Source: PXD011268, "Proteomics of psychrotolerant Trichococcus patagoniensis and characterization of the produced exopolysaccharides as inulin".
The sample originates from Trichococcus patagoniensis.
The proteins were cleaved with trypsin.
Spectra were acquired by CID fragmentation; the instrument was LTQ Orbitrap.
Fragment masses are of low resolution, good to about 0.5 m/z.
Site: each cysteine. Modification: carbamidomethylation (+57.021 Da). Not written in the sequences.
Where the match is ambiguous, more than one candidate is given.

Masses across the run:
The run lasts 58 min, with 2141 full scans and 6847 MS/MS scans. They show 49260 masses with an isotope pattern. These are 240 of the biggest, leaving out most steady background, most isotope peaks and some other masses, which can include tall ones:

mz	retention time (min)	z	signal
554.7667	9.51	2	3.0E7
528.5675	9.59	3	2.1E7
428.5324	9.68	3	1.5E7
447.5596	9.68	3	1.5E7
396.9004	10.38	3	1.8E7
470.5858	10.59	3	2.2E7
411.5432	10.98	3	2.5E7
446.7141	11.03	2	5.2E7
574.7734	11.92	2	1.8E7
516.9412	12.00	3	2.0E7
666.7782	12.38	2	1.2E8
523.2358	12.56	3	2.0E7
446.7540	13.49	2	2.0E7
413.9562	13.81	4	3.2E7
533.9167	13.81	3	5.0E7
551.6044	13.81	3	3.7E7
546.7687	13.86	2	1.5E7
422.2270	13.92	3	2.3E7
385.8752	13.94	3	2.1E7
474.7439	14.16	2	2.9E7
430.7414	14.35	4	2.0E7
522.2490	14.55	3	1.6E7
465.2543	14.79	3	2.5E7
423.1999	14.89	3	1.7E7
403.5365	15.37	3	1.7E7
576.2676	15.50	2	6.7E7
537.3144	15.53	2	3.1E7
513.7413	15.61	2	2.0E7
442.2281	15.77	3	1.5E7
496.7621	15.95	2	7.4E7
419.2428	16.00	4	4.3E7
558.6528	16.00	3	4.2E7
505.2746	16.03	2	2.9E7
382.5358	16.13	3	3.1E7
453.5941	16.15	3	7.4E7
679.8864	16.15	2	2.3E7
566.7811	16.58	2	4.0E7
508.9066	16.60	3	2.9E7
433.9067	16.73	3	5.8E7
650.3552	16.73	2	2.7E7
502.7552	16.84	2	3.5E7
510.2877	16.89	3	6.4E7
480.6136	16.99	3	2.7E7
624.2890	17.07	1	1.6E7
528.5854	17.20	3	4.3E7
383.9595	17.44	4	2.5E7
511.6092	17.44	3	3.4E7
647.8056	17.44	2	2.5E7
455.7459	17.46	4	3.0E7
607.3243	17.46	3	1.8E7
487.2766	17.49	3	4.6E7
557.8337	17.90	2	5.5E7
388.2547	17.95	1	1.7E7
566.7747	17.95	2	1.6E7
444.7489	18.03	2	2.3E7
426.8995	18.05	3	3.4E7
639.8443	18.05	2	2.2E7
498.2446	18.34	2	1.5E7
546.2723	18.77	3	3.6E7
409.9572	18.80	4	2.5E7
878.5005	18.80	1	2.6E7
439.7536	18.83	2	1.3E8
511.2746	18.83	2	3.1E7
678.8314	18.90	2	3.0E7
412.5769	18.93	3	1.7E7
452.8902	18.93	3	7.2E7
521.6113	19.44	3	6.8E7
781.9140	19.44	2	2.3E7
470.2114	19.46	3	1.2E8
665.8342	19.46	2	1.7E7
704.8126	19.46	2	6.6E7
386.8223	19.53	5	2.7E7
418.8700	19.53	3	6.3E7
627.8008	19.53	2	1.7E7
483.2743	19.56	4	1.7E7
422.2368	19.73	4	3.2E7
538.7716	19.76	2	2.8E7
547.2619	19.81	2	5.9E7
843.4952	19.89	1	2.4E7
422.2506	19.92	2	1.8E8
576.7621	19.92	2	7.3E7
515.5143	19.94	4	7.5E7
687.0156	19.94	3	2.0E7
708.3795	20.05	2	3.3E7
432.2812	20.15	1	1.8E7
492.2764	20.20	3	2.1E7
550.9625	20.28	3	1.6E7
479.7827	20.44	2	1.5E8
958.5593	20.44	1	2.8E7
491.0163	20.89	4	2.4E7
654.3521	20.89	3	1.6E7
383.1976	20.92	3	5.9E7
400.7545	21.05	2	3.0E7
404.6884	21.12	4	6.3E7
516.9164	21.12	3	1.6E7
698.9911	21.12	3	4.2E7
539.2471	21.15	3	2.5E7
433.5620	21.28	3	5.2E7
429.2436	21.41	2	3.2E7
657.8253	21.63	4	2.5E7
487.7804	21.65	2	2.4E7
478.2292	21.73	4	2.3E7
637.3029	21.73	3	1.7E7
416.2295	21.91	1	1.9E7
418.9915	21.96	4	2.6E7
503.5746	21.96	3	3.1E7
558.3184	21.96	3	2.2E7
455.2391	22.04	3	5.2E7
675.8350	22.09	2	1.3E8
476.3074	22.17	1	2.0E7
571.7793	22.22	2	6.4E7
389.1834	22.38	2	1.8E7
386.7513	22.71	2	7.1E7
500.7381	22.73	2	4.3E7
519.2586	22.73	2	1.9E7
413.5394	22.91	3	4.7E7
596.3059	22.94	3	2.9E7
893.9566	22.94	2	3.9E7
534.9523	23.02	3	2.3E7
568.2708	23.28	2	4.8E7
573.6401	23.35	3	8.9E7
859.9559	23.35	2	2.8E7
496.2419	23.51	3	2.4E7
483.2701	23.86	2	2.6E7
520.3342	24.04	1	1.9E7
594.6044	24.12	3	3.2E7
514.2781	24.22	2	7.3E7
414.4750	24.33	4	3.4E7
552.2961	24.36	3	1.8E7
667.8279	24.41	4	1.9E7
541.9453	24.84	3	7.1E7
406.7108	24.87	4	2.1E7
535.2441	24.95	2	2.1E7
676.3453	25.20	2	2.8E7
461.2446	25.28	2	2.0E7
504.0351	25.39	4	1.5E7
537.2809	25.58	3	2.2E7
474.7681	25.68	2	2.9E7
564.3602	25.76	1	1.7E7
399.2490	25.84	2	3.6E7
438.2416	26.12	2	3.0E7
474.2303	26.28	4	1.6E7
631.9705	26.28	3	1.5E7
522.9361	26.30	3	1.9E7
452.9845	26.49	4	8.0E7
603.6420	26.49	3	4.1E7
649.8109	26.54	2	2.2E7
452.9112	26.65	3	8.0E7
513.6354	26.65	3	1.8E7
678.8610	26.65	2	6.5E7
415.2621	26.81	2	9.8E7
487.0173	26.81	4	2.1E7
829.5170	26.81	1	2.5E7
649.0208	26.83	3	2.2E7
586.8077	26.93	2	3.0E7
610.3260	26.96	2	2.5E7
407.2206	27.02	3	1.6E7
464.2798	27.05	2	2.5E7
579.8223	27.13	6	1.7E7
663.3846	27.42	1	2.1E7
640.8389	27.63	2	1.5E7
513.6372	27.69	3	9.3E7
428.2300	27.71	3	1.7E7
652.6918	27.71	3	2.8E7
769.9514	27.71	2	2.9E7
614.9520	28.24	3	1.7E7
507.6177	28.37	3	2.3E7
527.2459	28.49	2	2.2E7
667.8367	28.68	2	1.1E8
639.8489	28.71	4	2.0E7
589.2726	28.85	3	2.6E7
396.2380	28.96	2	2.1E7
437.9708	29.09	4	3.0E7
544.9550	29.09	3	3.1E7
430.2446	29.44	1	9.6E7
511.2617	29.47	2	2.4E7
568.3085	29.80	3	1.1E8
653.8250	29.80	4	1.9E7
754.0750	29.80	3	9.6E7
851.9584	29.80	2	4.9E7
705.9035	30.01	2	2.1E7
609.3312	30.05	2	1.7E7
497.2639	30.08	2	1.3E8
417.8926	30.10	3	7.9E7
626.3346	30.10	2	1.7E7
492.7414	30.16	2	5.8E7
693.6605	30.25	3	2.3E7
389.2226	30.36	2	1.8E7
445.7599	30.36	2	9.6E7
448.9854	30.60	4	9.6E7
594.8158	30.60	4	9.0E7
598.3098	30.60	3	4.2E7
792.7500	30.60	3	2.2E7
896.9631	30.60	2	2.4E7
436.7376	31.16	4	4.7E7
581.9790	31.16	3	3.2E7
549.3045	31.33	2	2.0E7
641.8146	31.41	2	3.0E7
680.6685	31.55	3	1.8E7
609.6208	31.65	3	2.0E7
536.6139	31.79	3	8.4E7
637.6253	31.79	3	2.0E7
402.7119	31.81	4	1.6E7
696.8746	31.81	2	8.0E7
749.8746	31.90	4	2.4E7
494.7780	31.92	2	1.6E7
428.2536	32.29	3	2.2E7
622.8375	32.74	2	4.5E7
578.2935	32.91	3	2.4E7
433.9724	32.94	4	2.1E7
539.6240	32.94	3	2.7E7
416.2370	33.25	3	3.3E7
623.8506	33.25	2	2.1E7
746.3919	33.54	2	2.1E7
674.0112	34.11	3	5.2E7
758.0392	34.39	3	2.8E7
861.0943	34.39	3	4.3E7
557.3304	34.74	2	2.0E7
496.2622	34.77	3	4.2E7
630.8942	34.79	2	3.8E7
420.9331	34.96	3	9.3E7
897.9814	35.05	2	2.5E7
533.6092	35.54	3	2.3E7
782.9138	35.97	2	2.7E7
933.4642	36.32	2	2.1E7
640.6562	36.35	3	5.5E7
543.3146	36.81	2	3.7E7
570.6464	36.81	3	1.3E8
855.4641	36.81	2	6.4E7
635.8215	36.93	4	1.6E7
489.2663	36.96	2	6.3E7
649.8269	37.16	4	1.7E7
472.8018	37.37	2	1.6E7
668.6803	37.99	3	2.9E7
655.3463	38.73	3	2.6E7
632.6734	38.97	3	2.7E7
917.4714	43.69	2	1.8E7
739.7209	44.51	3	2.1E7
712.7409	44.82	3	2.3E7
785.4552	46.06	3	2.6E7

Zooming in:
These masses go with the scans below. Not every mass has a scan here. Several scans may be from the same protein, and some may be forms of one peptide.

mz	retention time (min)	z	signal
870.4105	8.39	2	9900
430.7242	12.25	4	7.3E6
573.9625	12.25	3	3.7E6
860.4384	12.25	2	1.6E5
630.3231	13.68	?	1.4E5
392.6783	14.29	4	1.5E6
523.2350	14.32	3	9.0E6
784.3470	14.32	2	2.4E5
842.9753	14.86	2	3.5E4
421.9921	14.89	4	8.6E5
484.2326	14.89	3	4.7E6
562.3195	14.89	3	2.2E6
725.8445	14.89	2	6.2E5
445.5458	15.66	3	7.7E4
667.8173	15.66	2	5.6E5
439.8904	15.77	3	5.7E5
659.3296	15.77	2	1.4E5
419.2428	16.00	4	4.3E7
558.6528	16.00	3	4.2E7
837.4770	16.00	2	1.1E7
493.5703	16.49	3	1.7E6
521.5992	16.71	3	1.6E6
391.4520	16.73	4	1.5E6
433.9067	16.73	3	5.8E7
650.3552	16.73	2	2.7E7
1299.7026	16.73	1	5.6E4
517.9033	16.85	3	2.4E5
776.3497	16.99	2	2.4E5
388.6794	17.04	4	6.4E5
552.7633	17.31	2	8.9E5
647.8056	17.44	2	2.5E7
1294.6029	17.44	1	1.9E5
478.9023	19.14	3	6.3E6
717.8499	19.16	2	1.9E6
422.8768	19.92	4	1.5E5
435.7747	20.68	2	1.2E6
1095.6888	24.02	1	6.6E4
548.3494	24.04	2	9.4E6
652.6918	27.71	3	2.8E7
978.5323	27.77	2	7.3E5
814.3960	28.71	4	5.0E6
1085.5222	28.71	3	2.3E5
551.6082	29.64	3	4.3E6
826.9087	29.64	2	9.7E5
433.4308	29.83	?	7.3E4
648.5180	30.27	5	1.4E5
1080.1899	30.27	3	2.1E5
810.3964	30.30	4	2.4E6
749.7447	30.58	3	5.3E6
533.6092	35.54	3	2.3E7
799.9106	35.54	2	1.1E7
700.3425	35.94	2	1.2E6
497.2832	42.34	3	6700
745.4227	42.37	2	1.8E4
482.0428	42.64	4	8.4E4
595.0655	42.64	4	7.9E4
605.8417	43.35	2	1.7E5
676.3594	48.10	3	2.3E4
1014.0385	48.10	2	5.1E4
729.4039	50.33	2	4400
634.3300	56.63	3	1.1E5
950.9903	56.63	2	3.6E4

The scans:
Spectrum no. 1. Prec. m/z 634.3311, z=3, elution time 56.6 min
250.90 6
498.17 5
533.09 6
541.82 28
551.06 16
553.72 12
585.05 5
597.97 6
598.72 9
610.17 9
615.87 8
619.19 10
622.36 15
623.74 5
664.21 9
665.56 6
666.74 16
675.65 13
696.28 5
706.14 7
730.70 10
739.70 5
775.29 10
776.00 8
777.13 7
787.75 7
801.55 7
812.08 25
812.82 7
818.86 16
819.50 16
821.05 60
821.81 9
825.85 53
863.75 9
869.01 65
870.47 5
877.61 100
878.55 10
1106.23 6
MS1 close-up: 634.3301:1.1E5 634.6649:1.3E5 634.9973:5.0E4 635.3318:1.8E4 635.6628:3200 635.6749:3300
Proposed peptide: SYTPQEISAM[Oxidation]ILQYLK
Confidence: 99%
From: Chaperone protein DnaK (dnaK, A0A2T5ILN3)
Identified fragments: 877.61 -> b(15)++, 869.01 -> b(15)-H2O++, 821.05 -> b(14)++, 825.85 -> y(14)++, 541.82 -> y(9)++, 551.06 -> y(4), 666.74 -> b(12)-H2O++, 675.65 -> b(12)++, 553.72 -> b(10)-H2O++, 619.19 -> b(11)++, 775.29 -> y(13)++, 730.70 -> b(13)-H2O++, 664.21 -> y(5), 610.17 -> b(11)-H2O++, 598.72 -> y(10)++, 706.14 -> b(6), 250.90 -> b(2), 498.17 -> y(8)++, 739.70 -> b(13)++

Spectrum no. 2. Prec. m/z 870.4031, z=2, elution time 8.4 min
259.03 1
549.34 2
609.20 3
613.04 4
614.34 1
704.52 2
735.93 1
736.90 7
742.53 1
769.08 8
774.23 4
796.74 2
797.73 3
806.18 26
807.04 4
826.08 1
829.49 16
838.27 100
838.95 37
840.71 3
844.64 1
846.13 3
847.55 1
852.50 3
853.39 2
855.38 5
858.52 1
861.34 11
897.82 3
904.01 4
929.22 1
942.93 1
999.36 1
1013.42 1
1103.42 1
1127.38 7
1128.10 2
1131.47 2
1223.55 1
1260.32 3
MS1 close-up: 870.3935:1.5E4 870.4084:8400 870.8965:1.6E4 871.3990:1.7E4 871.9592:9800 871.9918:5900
Proposed peptide: RHM[Oxidation]GDAGYKVEM[Oxidation]EGK
Confidence: 90%
From: Chaperone protein DnaK (dnaK, A0A2T5ILN3)
Identified fragments: 861.34 -> precursor-H2O++, 769.08 -> b(13)++, 1127.38 -> y(10), 904.01 -> b(8), 613.04 -> b(5), 609.20 -> y(5), 1260.32 -> b(11)

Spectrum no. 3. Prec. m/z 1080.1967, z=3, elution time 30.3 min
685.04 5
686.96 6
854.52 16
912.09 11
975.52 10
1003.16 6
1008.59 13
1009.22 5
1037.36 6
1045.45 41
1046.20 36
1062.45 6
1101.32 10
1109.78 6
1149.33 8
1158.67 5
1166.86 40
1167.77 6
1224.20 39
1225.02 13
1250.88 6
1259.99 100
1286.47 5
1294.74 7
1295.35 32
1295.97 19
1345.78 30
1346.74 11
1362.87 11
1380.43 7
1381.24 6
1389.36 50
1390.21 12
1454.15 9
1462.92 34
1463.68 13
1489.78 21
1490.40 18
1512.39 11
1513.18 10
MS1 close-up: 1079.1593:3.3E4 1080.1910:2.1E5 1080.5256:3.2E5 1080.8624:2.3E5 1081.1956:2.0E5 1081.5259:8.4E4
Proposed peptide: SQVFSTAADNQPAVDVHVLQGERPMANDNK
Confidence: 90%
From: Chaperone protein DnaK (dnaK, A0A2T5ILN3)
Identified fragments: 1259.99 -> y(23)++, 1389.36 -> y(26)++, 1045.45 -> y(19)++, 1166.86 -> y(21)++, 1224.20 -> y(22)++, 1462.92 -> y(27)++, 1295.35 -> y(24)++, 1345.78 -> y(25)++, 1489.78 -> b(28)++, 854.52 -> y(15)++, 1008.59 -> y(28)+++, 912.09 -> y(16)++, 1512.39 -> y(28)++, 975.52 -> y(27)+++, 1454.15 -> y(27)-NH3++ or y(27)-H2O++, 1149.33 -> b(11), 1109.78 -> y(20)++, 686.96 -> y(12)++

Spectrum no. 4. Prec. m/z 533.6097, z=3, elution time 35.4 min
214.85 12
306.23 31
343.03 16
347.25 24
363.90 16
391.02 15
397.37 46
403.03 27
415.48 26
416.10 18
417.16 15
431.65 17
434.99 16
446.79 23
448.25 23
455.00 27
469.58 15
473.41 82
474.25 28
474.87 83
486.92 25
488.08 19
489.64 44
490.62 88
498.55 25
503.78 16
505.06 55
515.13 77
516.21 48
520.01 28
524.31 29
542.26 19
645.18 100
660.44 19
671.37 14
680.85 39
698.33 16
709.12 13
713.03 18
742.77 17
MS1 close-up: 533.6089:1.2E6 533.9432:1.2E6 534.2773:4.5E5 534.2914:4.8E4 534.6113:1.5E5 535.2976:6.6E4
Proposed peptide: AKFDEITYDLVER
Confidence: 98%
From: Chaperone protein DnaK (dnaK, A0A2T5ILN3)
Identified fragments: 505.06 -> y(8)++, 403.03 -> y(3) or b(7)++, 347.25 -> b(3), 448.25 -> y(7)++, 542.26 -> b(9)++, 713.03 -> b(12)++

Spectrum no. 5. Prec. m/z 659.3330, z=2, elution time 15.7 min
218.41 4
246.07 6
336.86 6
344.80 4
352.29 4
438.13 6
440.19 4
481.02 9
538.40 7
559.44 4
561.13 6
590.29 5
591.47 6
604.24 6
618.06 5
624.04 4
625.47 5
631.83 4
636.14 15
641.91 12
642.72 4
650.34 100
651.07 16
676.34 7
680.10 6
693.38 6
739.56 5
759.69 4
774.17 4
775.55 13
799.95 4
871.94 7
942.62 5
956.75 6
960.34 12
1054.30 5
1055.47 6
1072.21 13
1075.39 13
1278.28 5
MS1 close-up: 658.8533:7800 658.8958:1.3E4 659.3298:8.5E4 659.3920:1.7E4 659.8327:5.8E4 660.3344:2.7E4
Proposed peptide: ELDGKVDADEVK
Confidence: 99%
From: Chaperone protein DnaK (dnaK, A0A2T5ILN3)
Identified fragments: 650.34 -> precursor-H2O++, 651.07 -> precursor-NH3++, 1072.21 -> b(10), 1075.39 -> y(10), 775.55 -> y(7), 960.34 -> y(9), 481.02 -> y(9)++, 538.40 -> y(10)++, 676.34 -> y(6), 1055.47 -> b(10)-NH3, 561.13 -> y(5), 246.07 -> y(2), 1054.30 -> b(10)-H2O

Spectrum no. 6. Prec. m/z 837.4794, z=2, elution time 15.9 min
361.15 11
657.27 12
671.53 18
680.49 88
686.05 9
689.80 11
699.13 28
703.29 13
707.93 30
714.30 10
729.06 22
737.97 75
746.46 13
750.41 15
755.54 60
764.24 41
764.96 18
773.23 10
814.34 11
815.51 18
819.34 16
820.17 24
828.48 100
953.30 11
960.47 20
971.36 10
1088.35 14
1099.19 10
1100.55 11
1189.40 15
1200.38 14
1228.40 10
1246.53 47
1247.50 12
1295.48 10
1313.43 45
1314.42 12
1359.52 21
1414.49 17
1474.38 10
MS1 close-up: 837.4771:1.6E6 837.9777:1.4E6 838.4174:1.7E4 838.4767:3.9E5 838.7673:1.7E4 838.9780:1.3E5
Proposed peptide: AKDLGTQKEQTITIK
Confidence: 99%
From: Chaperone protein DnaK (dnaK, A0A2T5ILN3)
Identified fragments: 828.48 -> precursor-H2O++, 680.49 -> y(12)++, 737.97 -> y(13)++, 1246.53 -> y(11), 1313.43 -> b(12), 764.24 -> b(14)++, 1359.52 -> y(12), 960.47 -> y(8), 1414.49 -> b(13), 1189.40 -> y(10), 1200.38 -> b(11), 1088.35 -> y(9), 703.29 -> y(6), 657.27 -> b(12)++, 1314.42 -> b(12) 13C, 1247.50 -> y(11) 13C, 361.15 -> y(3), 953.30 -> b(9)-H2O, 1295.48 -> b(12)-H2O, 971.36 -> b(9), 1228.40 -> y(11)-H2O

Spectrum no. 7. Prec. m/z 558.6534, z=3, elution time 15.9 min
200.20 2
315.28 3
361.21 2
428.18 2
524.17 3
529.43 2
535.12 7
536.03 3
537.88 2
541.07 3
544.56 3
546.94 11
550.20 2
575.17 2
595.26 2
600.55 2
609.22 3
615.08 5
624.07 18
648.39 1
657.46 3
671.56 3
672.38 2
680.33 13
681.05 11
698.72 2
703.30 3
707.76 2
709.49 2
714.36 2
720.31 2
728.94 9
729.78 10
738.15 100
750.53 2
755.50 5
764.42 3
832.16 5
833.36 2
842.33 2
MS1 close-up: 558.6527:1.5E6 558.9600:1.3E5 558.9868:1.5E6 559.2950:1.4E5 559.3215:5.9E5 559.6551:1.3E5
The same neutral mass as scan 6, at another charge and at about the same time. Recurring here: scan 6's b(12)++, b(14)++, y(6), y(12)++ and y(13)++.
Proposed peptide: AKDLGTQKEQTITIK
Confidence: 99%
From: Chaperone protein DnaK (dnaK, A0A2T5ILN3)
Identified fragments: 738.15 -> y(13)++, 624.07 -> y(11)++, 680.33 -> y(12)++, 728.94 -> y(13)-H2O++, 764.42 -> b(14)++, 703.30 -> y(6), 657.46 -> b(12)++, 714.36 -> b(7), 428.18 -> b(4), 842.33 -> b(8), 200.20 -> b(2)

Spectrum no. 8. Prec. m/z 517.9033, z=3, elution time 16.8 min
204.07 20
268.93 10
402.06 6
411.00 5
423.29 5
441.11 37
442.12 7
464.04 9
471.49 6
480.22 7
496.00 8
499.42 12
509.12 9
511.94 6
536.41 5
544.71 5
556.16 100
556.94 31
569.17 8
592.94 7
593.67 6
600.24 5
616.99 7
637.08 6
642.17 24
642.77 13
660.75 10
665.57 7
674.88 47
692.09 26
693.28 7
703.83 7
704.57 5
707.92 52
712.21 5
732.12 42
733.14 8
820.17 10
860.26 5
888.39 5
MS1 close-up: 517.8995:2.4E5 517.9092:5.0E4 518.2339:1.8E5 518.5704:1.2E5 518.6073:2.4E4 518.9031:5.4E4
Proposed peptide: HMGDAGYKVEMEGK
Confidence: 99%
From: Chaperone protein DnaK (dnaK, A0A2T5ILN3)
Identified fragments: 556.16 -> y(10)++, 707.92 -> y(13)++, 674.88 -> b(12)++, 732.12 -> b(7), 441.11 -> b(4), 692.09 -> y(6), 642.17 -> y(12)++, 204.07 -> y(2), 820.17 -> y(7), 268.93 -> b(2), 464.04 -> y(4), 733.14 -> b(7) 13C, 569.17 -> b(6), 693.28 -> y(6) 13C, 442.12 -> b(4) 13C, 592.94 -> y(5), 480.22 -> b(9)++, 860.26 -> b(8), 544.71 -> b(10)++

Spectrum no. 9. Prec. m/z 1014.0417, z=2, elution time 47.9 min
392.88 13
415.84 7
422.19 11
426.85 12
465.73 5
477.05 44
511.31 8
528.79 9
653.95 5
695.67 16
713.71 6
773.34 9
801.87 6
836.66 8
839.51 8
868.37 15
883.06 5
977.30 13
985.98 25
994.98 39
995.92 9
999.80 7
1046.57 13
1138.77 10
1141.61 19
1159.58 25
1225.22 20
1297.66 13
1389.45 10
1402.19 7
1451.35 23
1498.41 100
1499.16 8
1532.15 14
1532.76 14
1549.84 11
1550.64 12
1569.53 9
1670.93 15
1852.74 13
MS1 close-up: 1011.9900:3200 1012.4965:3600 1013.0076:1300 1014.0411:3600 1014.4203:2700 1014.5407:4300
Proposed peptide: DAGLTAPEIDEIILVGGSTR
Confidence: 90%
From: Chaperone protein DnaK (dnaK, A0A2T5ILN3)
Identified fragments: 1498.41 -> y(14), 477.05 -> y(5), 1159.58 -> y(11), 1451.35 -> b(14), 1225.22 -> b(12), 868.37 -> b(9), 1670.93 -> y(16), 1532.76 -> b(15)-H2O, 1852.74 -> b(19), 1550.64 -> b(15), 1569.53 -> y(15), 511.31 -> b(6)-H2O

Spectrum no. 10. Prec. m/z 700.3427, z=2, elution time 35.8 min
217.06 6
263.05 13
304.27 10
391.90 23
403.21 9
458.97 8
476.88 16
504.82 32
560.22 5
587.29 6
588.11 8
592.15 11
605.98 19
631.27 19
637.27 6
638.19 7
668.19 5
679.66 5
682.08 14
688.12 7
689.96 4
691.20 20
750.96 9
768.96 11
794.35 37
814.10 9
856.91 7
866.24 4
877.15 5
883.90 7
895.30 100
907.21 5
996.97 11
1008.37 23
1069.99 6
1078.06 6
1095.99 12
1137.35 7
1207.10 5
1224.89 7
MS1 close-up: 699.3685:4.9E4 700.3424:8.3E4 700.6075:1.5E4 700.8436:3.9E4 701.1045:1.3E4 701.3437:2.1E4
Proposed peptide: FDEITYDLVER
Confidence: 99%
From: Chaperone protein DnaK (dnaK, A0A2T5ILN3)
Identified fragments: 895.30 -> y(7), 794.35 -> y(6), 504.82 -> y(8)++ or b(4), 1008.37 -> y(8), 391.90 -> b(3), 691.20 -> precursor-H2O++, 631.27 -> y(5), 605.98 -> b(5), 476.88 -> a(4), 263.05 -> b(2), 768.96 -> b(6), 304.27 -> y(2), 403.21 -> y(3), 750.96 -> b(6)-H2O, 588.11 -> b(5)-H2O, 1137.35 -> y(9), 877.15 -> y(7)-H2O, 560.22 -> y(9)-H2O++, 866.24 -> b(7)-H2O

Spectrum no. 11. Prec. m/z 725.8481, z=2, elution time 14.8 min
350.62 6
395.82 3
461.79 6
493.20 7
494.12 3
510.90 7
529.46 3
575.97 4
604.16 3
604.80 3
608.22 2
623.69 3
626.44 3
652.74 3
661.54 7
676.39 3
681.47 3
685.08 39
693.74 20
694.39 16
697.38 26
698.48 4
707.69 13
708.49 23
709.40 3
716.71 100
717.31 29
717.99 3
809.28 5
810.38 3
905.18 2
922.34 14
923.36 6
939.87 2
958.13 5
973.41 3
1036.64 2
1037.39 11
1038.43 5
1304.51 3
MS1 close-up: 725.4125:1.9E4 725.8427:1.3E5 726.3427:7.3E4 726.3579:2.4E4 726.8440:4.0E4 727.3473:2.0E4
Proposed peptide: ENGIDLSNDKM[Oxidation]AK
Confidence: 99%
From: Chaperone protein DnaK (dnaK, A0A2T5ILN3)
Identified fragments: 716.71 -> precursor-H2O++, 922.34 -> y(8), 1037.39 -> y(9), 493.20 -> y(4), 461.79 -> y(8)++, 923.36 -> y(8) 13C, 1038.43 -> y(9) 13C, 809.28 -> y(7), 604.16 -> y(11)++, 810.38 -> y(7) 13C, 494.12 -> y(4) 13C, 608.22 -> y(5)

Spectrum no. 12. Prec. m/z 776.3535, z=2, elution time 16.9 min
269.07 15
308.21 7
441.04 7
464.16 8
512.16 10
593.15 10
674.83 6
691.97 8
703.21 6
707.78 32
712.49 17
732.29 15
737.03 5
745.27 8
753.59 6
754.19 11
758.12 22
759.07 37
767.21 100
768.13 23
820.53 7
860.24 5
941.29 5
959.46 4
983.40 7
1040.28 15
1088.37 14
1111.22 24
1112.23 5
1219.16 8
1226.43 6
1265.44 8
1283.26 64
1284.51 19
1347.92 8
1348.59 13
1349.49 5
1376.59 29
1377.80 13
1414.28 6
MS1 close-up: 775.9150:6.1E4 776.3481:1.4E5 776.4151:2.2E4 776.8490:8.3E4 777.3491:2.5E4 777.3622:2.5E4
Same neutral mass as scan 8, at another charge and at about the same time. The peaks in common include scan 8's b(7), b(8), b(12)++, y(4), y(5), y(6), y(7) and y(13)++.
Proposed peptide: HMGDAGYKVEMEGK
Confidence: 99%
From: Chaperone protein DnaK (dnaK, A0A2T5ILN3)
Identified fragments: 767.21 -> precursor-H2O++, 1283.26 -> y(12), 707.78 -> y(13)++, 1111.22 -> y(10), 1040.28 -> y(9), 732.29 -> b(7), 269.07 -> b(2), 1088.37 -> b(10), 1348.59 -> b(12), 512.16 -> b(5), 593.15 -> y(5), 464.16 -> y(4), 691.97 -> y(6), 1265.44 -> y(12)-H2O, 308.21 -> b(3)-H2O, 441.04 -> b(4), 983.40 -> y(8), 820.53 -> y(7), 674.83 -> b(12)++, 1226.43 -> y(11), 703.21 -> b(13)++, 860.24 -> b(8), 1112.23 -> y(10) 13C, 941.29 -> b(9)-H2O, 1349.49 -> b(12) 13C, 959.46 -> b(9)

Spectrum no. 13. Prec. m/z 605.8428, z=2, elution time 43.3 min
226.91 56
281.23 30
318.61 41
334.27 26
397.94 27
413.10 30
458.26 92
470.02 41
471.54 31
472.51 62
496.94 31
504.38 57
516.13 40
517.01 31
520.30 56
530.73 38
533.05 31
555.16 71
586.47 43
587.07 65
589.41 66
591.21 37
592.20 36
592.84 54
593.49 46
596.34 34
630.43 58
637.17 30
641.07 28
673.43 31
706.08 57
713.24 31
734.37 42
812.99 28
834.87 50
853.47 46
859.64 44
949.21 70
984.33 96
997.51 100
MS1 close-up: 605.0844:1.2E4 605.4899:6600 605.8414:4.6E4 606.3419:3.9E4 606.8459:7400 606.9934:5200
Proposed peptide: IIDYLVAEFK
Confidence: 90%
From: Chaperone protein DnaK (dnaK, A0A2T5ILN3)
Identified fragments: 984.33 -> y(8), 706.08 -> y(6), 226.91 -> b(2), 592.84 -> y(5), 596.34 -> precursor-H2O++

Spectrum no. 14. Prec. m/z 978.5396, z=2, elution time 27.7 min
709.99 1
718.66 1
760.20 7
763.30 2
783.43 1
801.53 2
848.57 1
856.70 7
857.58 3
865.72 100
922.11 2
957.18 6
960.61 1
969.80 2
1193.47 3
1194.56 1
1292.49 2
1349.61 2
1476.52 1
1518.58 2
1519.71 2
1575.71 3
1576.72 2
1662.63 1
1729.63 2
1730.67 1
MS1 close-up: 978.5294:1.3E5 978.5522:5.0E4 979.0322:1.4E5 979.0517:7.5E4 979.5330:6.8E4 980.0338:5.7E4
Proposed peptide: IIPNPEGNRTTPSVVSFK
Confidence: 90%
From: Chaperone protein DnaK (dnaK, A0A2T5ILN3)
Identified fragments: 865.72 -> y(16)++, 760.20 -> y(14)++, 1575.71 -> b(15), 1193.47 -> b(11), 922.11 -> y(17)++, 763.30 -> y(7), 1576.72 -> b(15) 13C, 1194.56 -> b(11) 13C

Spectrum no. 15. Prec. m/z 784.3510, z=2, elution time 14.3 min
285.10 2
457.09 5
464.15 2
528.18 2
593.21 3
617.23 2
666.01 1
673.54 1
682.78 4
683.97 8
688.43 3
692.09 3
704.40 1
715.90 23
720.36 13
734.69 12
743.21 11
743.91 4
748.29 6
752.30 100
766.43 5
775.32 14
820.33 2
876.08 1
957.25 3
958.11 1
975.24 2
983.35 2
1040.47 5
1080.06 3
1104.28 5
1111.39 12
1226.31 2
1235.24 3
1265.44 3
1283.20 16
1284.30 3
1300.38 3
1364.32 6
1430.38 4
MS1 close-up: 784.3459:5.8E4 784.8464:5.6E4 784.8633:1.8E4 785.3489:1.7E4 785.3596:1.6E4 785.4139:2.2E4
Relative to scan 12, the neutral mass is about 15.99 Da heavier. Shared peaks include that scan's y(5), y(6), y(7), y(8), y(9), y(10), y(11) and y(12). Moved by the same mass: that scan's b(2) to 285.10, b(4) to 457.09, b(5) to 528.18, b(7) to 748.29, b(8) to 876.08.
Proposed peptide: HM[Oxidation]GDAGYKVEMEGK
Confidence: 99%
From: Chaperone protein DnaK (dnaK, A0A2T5ILN3)
Identified fragments: 715.90 -> y(13)++, 1283.20 -> y(12), 775.32 -> precursor-H2O++, 1111.39 -> y(10), 1364.32 -> b(12), 748.29 -> b(7), 1104.28 -> b(10), 457.09 -> b(4), 1040.47 -> y(9), 1430.38 -> y(13), 682.78 -> b(12)++, 1284.30 -> y(12) 13C, 1265.44 -> y(12)-H2O, 593.21 -> y(5), 957.25 -> b(9)-H2O, 692.09 -> y(6), 1235.24 -> b(11), 464.15 -> y(4), 1226.31 -> y(11), 528.18 -> b(5), 285.10 -> b(2), 820.33 -> y(7), 975.24 -> b(9), 983.35 -> y(8), 876.08 -> b(8)

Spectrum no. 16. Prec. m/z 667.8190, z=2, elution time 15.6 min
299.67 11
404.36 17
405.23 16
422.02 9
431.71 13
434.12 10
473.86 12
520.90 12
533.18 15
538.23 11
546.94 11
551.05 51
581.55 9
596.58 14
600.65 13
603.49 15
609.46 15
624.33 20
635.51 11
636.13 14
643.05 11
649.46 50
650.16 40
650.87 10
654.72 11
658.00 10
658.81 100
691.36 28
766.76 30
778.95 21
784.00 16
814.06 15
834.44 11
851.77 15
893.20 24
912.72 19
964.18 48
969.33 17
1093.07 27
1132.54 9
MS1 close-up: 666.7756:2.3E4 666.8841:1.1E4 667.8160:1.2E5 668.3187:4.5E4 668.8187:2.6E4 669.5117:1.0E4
Proposed peptide: AAVEANDLEQM[Oxidation]K
Confidence: 99%
From: Chaperone protein DnaK (dnaK, A0A2T5ILN3)
Identified fragments: 658.81 -> precursor-H2O++, 551.05 -> y(4), 964.18 -> y(8), 1093.07 -> y(9), 893.20 -> y(7), 778.95 -> y(6), 784.00 -> b(8), 596.58 -> y(10)++, 546.94 -> y(9)++, 422.02 -> y(3)

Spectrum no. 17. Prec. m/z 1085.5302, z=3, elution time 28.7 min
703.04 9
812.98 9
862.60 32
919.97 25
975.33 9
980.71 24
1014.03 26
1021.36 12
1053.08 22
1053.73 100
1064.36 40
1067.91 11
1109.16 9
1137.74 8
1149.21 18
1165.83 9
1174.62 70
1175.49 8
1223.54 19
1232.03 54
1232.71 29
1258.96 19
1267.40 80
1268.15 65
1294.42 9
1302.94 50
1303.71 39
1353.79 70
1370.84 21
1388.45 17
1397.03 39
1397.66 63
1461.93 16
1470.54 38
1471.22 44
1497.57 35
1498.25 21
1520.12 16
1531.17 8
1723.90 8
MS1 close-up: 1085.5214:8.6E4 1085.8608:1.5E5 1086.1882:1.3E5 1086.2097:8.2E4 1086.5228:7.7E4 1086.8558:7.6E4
Compared with scan 3, the neutral mass is about 16.00 Da heavier. Moved by the same mass, divided by the ion's charge: scan 3's b(28)++ to 1497.57, y(15)++ to 862.60, y(16)++ to 919.97, y(19)++ to 1053.73, y(21)++ to 1174.62.
Proposed peptide: SQVFSTAADNQPAVDVHVLQGERPM[Oxidation]ANDNK
Confidence: 99%
From: Chaperone protein DnaK (dnaK, A0A2T5ILN3)
Identified fragments: 1053.73 -> y(19)++, 1267.40 -> y(23)++, 1174.62 -> y(21)++, 1353.79 -> y(25)++, 1397.66 -> y(26)++, 1232.03 -> y(22)++, 1302.94 -> y(24)++, 1470.54 -> y(27)++, 1497.57 -> b(28)++, 862.60 -> y(15)++, 1014.03 -> y(28)+++, 919.97 -> y(16)++, 1223.54 -> y(22)-NH3++ or y(22)-H2O++, 1388.45 -> y(12) or y(26)-H2O++, 1520.12 -> y(28)++, 1461.93 -> y(27)-H2O++, 1021.36 -> b(10), 703.04 -> y(19)+++, 812.98 -> y(14)++, 1723.90 -> y(15)

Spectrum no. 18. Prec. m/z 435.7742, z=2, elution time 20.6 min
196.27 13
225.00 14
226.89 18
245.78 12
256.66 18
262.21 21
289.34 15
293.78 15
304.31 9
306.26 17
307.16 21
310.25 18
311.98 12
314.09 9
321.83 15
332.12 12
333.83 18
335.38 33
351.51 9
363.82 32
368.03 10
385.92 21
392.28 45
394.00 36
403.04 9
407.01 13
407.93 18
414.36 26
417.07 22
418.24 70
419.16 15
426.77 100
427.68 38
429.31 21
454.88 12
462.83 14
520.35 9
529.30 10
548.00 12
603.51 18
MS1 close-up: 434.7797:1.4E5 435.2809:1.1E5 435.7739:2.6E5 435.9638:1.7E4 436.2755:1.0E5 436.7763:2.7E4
Proposed peptide: no reliable match

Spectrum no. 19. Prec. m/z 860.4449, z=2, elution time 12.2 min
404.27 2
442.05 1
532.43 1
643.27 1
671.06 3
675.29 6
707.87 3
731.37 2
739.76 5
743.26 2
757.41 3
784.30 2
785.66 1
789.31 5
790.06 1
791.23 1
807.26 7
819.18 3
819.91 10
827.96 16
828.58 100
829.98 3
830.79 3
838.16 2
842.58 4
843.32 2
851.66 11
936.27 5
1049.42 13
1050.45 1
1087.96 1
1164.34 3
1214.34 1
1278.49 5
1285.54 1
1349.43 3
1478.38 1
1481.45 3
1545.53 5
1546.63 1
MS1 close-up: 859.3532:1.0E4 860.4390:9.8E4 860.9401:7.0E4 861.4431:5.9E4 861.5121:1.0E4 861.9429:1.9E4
Against scan 16, this peptide measures about 385.25 Da heavier. Shifted by that mass: that scan's y(3) to 807.26 (y(6) here), y(4) to 936.27 (y(7) here), y(6) to 1164.34 (y(9) here), y(7) to 1278.49 (y(10) here), y(8) to 1349.43 (y(11) here).
Proposed peptide: AAVEANDLEQM[Oxidation]KTKR
Confidence: 99%
From: Chaperone protein DnaK (dnaK, A0A2T5ILN3)
Identified fragments: 1049.42 -> y(8), 807.26 -> y(6), 675.29 -> y(11)++, 1278.49 -> y(10), 1545.53 -> b(14), 739.76 -> y(12)++, 936.27 -> y(7), 1164.34 -> y(9), 1349.43 -> y(11), 671.06 -> b(7), 1050.45 -> y(8) 13C, 1546.63 -> b(14) 13C, 442.05 -> b(5)

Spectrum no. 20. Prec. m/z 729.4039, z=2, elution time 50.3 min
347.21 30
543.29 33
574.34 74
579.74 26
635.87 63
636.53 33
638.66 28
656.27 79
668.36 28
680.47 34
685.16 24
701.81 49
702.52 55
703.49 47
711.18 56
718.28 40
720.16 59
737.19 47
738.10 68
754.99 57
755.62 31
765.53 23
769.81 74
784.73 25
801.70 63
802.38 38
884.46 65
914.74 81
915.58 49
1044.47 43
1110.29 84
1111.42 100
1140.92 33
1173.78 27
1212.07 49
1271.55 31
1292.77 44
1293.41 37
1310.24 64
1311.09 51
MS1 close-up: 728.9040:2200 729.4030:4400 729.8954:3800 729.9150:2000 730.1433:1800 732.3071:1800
Proposed peptide: DALNELVQ[Deamidated]NLTVK
Confidence: 90%
Runners-up: DALNELVQNLTVK as its M+1 isotope [5%]
The 1 Da shift has two readings: isotope or deamidation.
From: Chaperone protein DnaK (dnaK, A0A2T5ILN3)
Identified fragments for the first candidate: 1111.42 -> b(10), 656.27 -> b(6), 574.34 -> y(5), 884.46 -> b(8), 720.16 -> precursor-H2O++, 1044.47 -> y(9), 802.38 -> y(7), 543.29 -> b(5), 636.53 -> y(11)++, 1271.55 -> y(11), 347.21 -> y(3), 579.74 -> y(10)++, 685.16 -> y(6)-H2O

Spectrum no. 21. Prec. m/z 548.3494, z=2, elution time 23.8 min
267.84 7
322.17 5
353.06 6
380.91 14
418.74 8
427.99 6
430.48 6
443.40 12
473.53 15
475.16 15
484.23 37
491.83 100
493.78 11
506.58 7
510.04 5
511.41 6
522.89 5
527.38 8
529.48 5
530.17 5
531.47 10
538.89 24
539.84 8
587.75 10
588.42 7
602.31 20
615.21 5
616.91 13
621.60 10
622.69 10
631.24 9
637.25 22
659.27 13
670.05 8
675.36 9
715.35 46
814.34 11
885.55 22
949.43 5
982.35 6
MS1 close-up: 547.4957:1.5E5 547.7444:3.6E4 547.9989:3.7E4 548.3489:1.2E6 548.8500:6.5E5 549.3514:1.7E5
Proposed peptide: IPAVIEAVRK
Confidence: 99%
From: Chaperone protein DnaK (dnaK, A0A2T5ILN3)
Identified fragments: 491.83 -> y(9)++, 715.35 -> y(6), 885.55 -> y(8), 602.31 -> y(5), 443.40 -> y(8)++, 814.34 -> y(7), 353.06 -> a(4), 982.35 -> y(9), 949.43 -> b(9)

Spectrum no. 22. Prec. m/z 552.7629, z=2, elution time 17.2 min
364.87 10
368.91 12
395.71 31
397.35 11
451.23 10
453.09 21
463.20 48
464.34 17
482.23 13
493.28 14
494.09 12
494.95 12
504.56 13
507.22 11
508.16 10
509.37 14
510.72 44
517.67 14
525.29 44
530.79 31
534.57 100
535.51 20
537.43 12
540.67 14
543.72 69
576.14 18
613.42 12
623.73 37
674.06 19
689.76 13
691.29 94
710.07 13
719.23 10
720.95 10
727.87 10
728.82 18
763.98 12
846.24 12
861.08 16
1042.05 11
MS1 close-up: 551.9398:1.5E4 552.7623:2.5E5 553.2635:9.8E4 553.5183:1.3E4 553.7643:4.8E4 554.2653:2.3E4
Against scan 11, the neutral mass is about 346.17 Da lighter. Shifted by that mass: scan 11's y(7) to 463.20 (y(4) here), y(8) to 576.14 (y(5) here), y(9) to 691.29 (y(6) here).
Proposed peptide: ENGIDLSNDK
Confidence: 75%
Runners-up: other [25%]
From: Chaperone protein DnaK (dnaK, A0A2T5ILN3), if the peptide is right
Identified fragments: 691.29 -> y(6), 543.72 -> precursor-H2O++, 463.20 -> y(4), 576.14 -> y(5), 464.34 -> y(4) 13C

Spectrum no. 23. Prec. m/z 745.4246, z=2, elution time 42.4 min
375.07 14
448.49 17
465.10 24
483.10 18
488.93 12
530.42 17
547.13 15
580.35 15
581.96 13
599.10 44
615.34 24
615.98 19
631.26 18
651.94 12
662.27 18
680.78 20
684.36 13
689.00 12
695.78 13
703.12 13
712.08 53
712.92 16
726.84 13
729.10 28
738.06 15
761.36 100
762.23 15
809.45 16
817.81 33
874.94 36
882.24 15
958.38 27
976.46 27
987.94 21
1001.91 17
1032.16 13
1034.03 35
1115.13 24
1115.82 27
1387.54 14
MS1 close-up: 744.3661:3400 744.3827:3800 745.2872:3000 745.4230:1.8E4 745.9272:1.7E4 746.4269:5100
Proposed peptide: IFNQLLETGVSLR
Confidence: 99%
From: Type IV pilus assembly protein PilB (C8U37_102104, A0A2T5IQA5)
Identified fragments: 761.36 -> y(7), 874.94 -> y(8), 1115.82 -> y(10) or b(10), 615.34 -> y(6)-NH3 or y(11)++, 762.23 -> y(7) 13C, 375.07 -> b(3) or y(3), 689.00 -> y(12)++

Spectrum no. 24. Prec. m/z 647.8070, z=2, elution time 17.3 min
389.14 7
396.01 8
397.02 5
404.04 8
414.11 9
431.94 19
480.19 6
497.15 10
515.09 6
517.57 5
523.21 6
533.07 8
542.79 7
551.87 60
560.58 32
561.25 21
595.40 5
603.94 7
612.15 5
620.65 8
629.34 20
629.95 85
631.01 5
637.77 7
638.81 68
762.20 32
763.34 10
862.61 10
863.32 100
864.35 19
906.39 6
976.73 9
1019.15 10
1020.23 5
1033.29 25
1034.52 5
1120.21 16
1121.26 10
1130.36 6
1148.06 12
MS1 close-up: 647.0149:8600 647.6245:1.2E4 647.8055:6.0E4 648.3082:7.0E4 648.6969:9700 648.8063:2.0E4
Proposed peptide: SSSGLTDEEIEK
Confidence: 99%
From: Chaperone protein DnaK (dnaK, A0A2T5ILN3)
Identified fragments: 863.32 -> y(7), 638.81 -> precursor-H2O++, 551.87 -> y(10)-H2O++, 560.58 -> y(10)++, 762.20 -> y(6), 1033.29 -> y(9), 864.35 -> y(7) 13C, 431.94 -> b(5), 1120.21 -> y(10), 1148.06 -> b(11), 1121.26 -> y(10) 13C, 763.34 -> y(6) 13C, 1019.15 -> b(10), 414.11 -> b(5)-H2O, 533.07 -> b(6), 404.04 -> a(5), 389.14 -> y(3), 515.09 -> b(6)-H2O, 1130.36 -> b(11)-H2O, 906.39 -> b(9), 1020.23 -> b(10) 13C

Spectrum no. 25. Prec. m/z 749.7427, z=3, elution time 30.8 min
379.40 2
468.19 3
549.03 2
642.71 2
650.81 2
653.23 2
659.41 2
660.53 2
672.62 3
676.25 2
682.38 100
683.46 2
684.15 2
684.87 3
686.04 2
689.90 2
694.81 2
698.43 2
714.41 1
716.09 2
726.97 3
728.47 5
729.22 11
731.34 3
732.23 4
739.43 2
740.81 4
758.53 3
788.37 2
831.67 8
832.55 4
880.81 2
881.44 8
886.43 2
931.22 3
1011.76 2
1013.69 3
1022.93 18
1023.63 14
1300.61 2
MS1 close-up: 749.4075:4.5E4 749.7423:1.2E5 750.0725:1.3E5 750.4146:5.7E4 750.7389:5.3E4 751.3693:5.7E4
Proposed peptide: TTPSVVSFKN[Deamidated]GEIQVGEVAKR
Confidence: 90%
From: Chaperone protein DnaK (dnaK, A0A2T5ILN3)
Identified fragments: 682.38 -> y(19)+++, 1022.93 -> y(19)++, 881.44 -> y(16)++, 758.53 -> y(7), 931.22 -> y(17)++, 468.19 -> b(5)-H2O, 1300.61 -> y(12), 886.43 -> y(8)

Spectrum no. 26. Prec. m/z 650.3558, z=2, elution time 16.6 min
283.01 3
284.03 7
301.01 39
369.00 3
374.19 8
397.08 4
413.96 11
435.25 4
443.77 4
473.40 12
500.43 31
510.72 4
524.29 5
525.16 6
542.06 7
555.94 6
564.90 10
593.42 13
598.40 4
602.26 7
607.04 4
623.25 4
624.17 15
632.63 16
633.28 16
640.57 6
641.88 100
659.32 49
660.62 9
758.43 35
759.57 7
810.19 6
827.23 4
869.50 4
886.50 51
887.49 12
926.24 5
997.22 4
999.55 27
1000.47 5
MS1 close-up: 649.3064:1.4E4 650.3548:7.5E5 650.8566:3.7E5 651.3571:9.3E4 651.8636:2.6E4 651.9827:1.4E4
Proposed peptide: NGEIQVGEVAKR
Confidence: 99%
From: Chaperone protein DnaK (dnaK, A0A2T5ILN3)
Identified fragments: 886.50 -> y(8), 659.32 -> y(6), 301.01 -> b(3), 758.43 -> y(7), 500.43 -> y(9)++, 999.55 -> y(9), 624.17 -> b(6)-NH3, 593.42 -> y(11)++, 473.40 -> y(4), 887.49 -> y(8) 13C, 413.96 -> b(4), 564.90 -> y(10)++, 374.19 -> y(3), 759.57 -> y(7) 13C, 602.26 -> y(5), 542.06 -> b(5), 284.03 -> b(3)-NH3, 525.16 -> b(5)-NH3, 524.29 -> b(5)-H2O, 1000.47 -> y(9) 13C, 623.25 -> b(6)-H2O, 443.77 -> y(8)++, 397.08 -> b(4)-NH3, 869.50 -> y(8)-NH3, 827.23 -> b(8), 283.01 -> b(3)-H2O

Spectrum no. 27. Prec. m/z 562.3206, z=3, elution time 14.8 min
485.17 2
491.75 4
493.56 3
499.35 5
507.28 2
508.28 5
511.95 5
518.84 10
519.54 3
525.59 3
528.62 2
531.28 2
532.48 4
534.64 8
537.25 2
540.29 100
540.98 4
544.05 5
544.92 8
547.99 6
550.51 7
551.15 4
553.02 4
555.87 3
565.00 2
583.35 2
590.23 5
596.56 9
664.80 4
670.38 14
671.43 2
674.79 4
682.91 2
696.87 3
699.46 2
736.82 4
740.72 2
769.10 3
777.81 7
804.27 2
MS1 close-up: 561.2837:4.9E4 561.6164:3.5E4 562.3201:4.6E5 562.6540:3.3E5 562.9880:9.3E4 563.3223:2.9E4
Proposed peptide: RQAVTNPNTISSIKR
Confidence: 90%
From: Chaperone protein DnaK (dnaK, A0A2T5ILN3)
Identified fragments: 670.38 -> b(6), 590.23 -> y(5), 671.43 -> b(6) 13C

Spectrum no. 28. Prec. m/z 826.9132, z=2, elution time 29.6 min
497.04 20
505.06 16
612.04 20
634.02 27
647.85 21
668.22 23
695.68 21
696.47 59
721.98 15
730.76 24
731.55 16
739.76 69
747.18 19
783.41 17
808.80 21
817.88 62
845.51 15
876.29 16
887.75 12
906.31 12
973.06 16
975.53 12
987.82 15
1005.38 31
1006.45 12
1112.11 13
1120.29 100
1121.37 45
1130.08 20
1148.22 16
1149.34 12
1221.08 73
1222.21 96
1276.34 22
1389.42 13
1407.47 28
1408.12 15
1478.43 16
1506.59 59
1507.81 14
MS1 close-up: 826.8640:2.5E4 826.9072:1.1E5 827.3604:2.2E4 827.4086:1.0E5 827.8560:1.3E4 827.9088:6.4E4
Relative to scan 24, this peptide measures about 358.21 Da heavier. Recurring here: that scan's b(9) and b(11). Moved by the same mass, divided by the ion's charge: scan 24's y(3) to 747.18 (y(6) here), y(6) to 1120.29 (y(9) here), y(10) to 1478.43 (y(13) here), y(10)++ to 739.76 (y(13)++ here).
Proposed peptide: SSSGLTDEEIEKMVK
Confidence: 99%
From: Chaperone protein DnaK (dnaK, A0A2T5ILN3)
Identified fragments: 1120.29 -> y(9), 739.76 -> y(13)++, 817.88 -> precursor-H2O++, 696.47 -> y(12)++, 1506.59 -> b(14), 1121.37 -> y(9) 13C, 1005.38 -> y(8), 1407.47 -> b(13), 634.02 -> y(5), 730.76 -> y(13)-H2O++, 1276.34 -> b(12), 647.85 -> b(7), 747.18 -> y(6), 783.41 -> y(14)++, 505.06 -> y(4), 1478.43 -> y(13), 1148.22 -> b(11), 876.29 -> y(7), 1389.42 -> b(13)-H2O, 906.31 -> b(9), 1149.34 -> b(11) 13C, 1006.45 -> y(8) 13C

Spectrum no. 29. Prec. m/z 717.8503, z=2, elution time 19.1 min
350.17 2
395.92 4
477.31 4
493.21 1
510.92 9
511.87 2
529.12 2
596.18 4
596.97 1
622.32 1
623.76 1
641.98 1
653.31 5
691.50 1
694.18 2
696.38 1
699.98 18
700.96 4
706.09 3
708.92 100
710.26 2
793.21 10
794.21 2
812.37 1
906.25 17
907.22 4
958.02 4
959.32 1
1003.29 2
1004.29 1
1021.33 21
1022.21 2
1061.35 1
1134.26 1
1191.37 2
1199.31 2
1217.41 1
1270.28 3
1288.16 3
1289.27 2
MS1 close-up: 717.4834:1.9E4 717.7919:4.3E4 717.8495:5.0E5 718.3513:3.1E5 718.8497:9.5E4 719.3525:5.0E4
Relative to scan 11, this peptide measures about 16.00 Da lighter. Shifted by that mass, divided by the ion's charge: scan 11's y(4) to 477.31, y(7) to 793.21, y(8) to 906.25, y(9) to 1021.33, y(11)++ to 596.18.
Proposed peptide: ENGIDLSNDKMAK
Confidence: 99%
From: Chaperone protein DnaK (dnaK, A0A2T5ILN3)
Identified fragments: 708.92 -> precursor-H2O++, 1021.33 -> y(9), 906.25 -> y(8), 793.21 -> y(7), 510.92 -> b(5)-H2O, 653.31 -> y(12)++, 596.18 -> y(11)++, 907.22 -> y(8) 13C, 395.92 -> b(4)-H2O, 958.02 -> b(9), 477.31 -> y(4), 706.09 -> y(6), 1270.28 -> b(12)-H2O, 1191.37 -> y(11), 1199.31 -> b(11)-H2O, 1022.21 -> y(9) 13C, 1003.29 -> y(9)-H2O, 794.21 -> y(7) 13C

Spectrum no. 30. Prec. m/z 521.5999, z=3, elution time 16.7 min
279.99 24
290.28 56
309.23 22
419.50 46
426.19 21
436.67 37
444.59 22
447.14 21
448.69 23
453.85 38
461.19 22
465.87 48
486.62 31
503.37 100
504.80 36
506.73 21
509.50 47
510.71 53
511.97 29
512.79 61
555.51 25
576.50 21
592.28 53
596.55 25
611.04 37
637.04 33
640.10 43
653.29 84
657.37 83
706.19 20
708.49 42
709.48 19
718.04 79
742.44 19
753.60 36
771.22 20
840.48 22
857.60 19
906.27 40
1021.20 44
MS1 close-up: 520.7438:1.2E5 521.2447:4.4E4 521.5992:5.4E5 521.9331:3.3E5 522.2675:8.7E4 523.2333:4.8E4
Compared with scan 29, the neutral mass is about 128.09 Da heavier. Recurring here: that scan's y(6), y(8), y(11)++ and y(12)++.
Proposed peptide: KENGIDLSNDKMAK
Confidence: 99%
From: Chaperone protein DnaK (dnaK, A0A2T5ILN3)
Identified fragments: 653.29 -> y(12)++, 657.37 -> b(6), 718.04 -> y(13)++, 592.28 -> y(5), 906.27 -> y(8), 453.85 -> y(8)++, 486.62 -> b(9)++, 596.55 -> y(11)++, 706.19 -> y(6)

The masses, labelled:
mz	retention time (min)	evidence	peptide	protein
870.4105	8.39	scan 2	RHM[Oxidation]GDAGYKVEM[Oxidation]EGK	dnaK
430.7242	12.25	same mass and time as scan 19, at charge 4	AAVEANDLEQM[Oxidation]KTKR	dnaK
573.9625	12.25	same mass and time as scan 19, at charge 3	AAVEANDLEQM[Oxidation]KTKR	dnaK
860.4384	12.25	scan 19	AAVEANDLEQM[Oxidation]KTKR	dnaK
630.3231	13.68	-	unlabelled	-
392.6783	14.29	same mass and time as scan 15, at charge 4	HM[Oxidation]GDAGYKVEMEGK	dnaK
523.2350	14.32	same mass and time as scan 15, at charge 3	HM[Oxidation]GDAGYKVEMEGK	dnaK
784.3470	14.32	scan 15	HM[Oxidation]GDAGYKVEMEGK	dnaK
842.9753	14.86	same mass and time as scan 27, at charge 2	RQAVTNPNTISSIKR	dnaK
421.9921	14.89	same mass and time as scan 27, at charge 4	RQAVTNPNTISSIKR	dnaK
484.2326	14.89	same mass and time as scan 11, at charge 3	ENGIDLSNDKM[Oxidation]AK	dnaK
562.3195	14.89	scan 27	RQAVTNPNTISSIKR	dnaK
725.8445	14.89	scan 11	ENGIDLSNDKM[Oxidation]AK	dnaK
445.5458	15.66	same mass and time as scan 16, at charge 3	AAVEANDLEQM[Oxidation]K	dnaK
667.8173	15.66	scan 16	AAVEANDLEQM[Oxidation]K	dnaK
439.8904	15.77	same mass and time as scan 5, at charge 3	ELDGKVDADEVK	dnaK
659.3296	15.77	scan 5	ELDGKVDADEVK	dnaK
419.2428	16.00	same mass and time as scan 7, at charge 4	AKDLGTQKEQTITIK	dnaK
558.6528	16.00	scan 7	AKDLGTQKEQTITIK	dnaK
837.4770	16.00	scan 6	AKDLGTQKEQTITIK	dnaK
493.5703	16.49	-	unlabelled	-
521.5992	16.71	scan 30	KENGIDLSNDKMAK	dnaK
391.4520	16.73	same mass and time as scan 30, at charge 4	KENGIDLSNDKMAK	dnaK
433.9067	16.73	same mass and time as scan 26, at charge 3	NGEIQVGEVAKR	dnaK
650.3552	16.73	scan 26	NGEIQVGEVAKR	dnaK
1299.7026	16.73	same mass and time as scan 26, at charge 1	NGEIQVGEVAKR	dnaK
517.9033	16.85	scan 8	HMGDAGYKVEMEGK	dnaK
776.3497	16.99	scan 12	HMGDAGYKVEMEGK	dnaK
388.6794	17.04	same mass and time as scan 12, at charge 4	HMGDAGYKVEMEGK	dnaK
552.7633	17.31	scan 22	ENGIDLSNDK (uncertain)	dnaK, if the peptide is right
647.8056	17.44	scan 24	SSSGLTDEEIEK	dnaK
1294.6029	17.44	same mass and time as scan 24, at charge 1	SSSGLTDEEIEK	dnaK
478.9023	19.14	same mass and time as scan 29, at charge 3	ENGIDLSNDKMAK	dnaK
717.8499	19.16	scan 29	ENGIDLSNDKMAK	dnaK
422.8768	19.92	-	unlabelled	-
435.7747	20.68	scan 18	unlabelled	-
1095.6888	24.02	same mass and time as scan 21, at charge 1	IPAVIEAVRK	dnaK
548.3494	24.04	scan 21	IPAVIEAVRK	dnaK
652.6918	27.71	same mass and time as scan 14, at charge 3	IIPNPEGNRTTPSVVSFK	dnaK
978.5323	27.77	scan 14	IIPNPEGNRTTPSVVSFK	dnaK
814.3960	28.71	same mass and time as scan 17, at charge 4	SQVFSTAADNQPAVDVHVLQGERPM[Oxidation]ANDNK	dnaK
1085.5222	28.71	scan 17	SQVFSTAADNQPAVDVHVLQGERPM[Oxidation]ANDNK	dnaK
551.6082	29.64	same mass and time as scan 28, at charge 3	SSSGLTDEEIEKMVK	dnaK
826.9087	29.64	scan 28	SSSGLTDEEIEKMVK	dnaK
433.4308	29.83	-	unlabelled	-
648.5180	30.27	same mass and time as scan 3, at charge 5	SQVFSTAADNQPAVDVHVLQGERPMANDNK	dnaK
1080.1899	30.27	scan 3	SQVFSTAADNQPAVDVHVLQGERPMANDNK	dnaK
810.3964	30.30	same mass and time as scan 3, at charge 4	SQVFSTAADNQPAVDVHVLQGERPMANDNK	dnaK
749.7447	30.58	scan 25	TTPSVVSFKN[Deamidated]GEIQVGEVAKR	dnaK
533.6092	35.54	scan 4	AKFDEITYDLVER	dnaK
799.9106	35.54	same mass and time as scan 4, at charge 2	AKFDEITYDLVER	dnaK
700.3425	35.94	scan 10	FDEITYDLVER	dnaK
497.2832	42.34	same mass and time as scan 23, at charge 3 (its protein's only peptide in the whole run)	IFNQLLETGVSLR	Type IV pilus assembly protein PilB (A0A2T5IQA5) (rests on one peptide)
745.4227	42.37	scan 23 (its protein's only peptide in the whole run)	IFNQLLETGVSLR	Type IV pilus assembly protein PilB (A0A2T5IQA5) (rests on one peptide)
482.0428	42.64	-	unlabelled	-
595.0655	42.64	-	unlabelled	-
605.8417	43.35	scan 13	IIDYLVAEFK	dnaK
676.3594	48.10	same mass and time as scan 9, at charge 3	DAGLTAPEIDEIILVGGSTR	dnaK
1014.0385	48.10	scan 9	DAGLTAPEIDEIILVGGSTR	dnaK
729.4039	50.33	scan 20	DALNELVQ[Deamidated]NLTVK	dnaK
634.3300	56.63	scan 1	SYTPQEISAM[Oxidation]ILQYLK	dnaK
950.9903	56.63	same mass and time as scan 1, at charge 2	SYTPQEISAM[Oxidation]ILQYLK	dnaK

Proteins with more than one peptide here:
- Scans 1, 2, 3, 4, 5, 6, 7, 8, 9, 10, 11, 12, 13, 14, 15, 16, 17, 19, 20, 21, 24, 25, 26, 27, 28, 29 and 30: 22 peptides of Chaperone protein DnaK (dnaK, A0A2T5ILN3). These scans cover residues 26-99, 207-230, 274-286, 297-326, 394-423, 459-488, 523-534 and 545-572 of its 606 residues. Scan 22 may belong here too.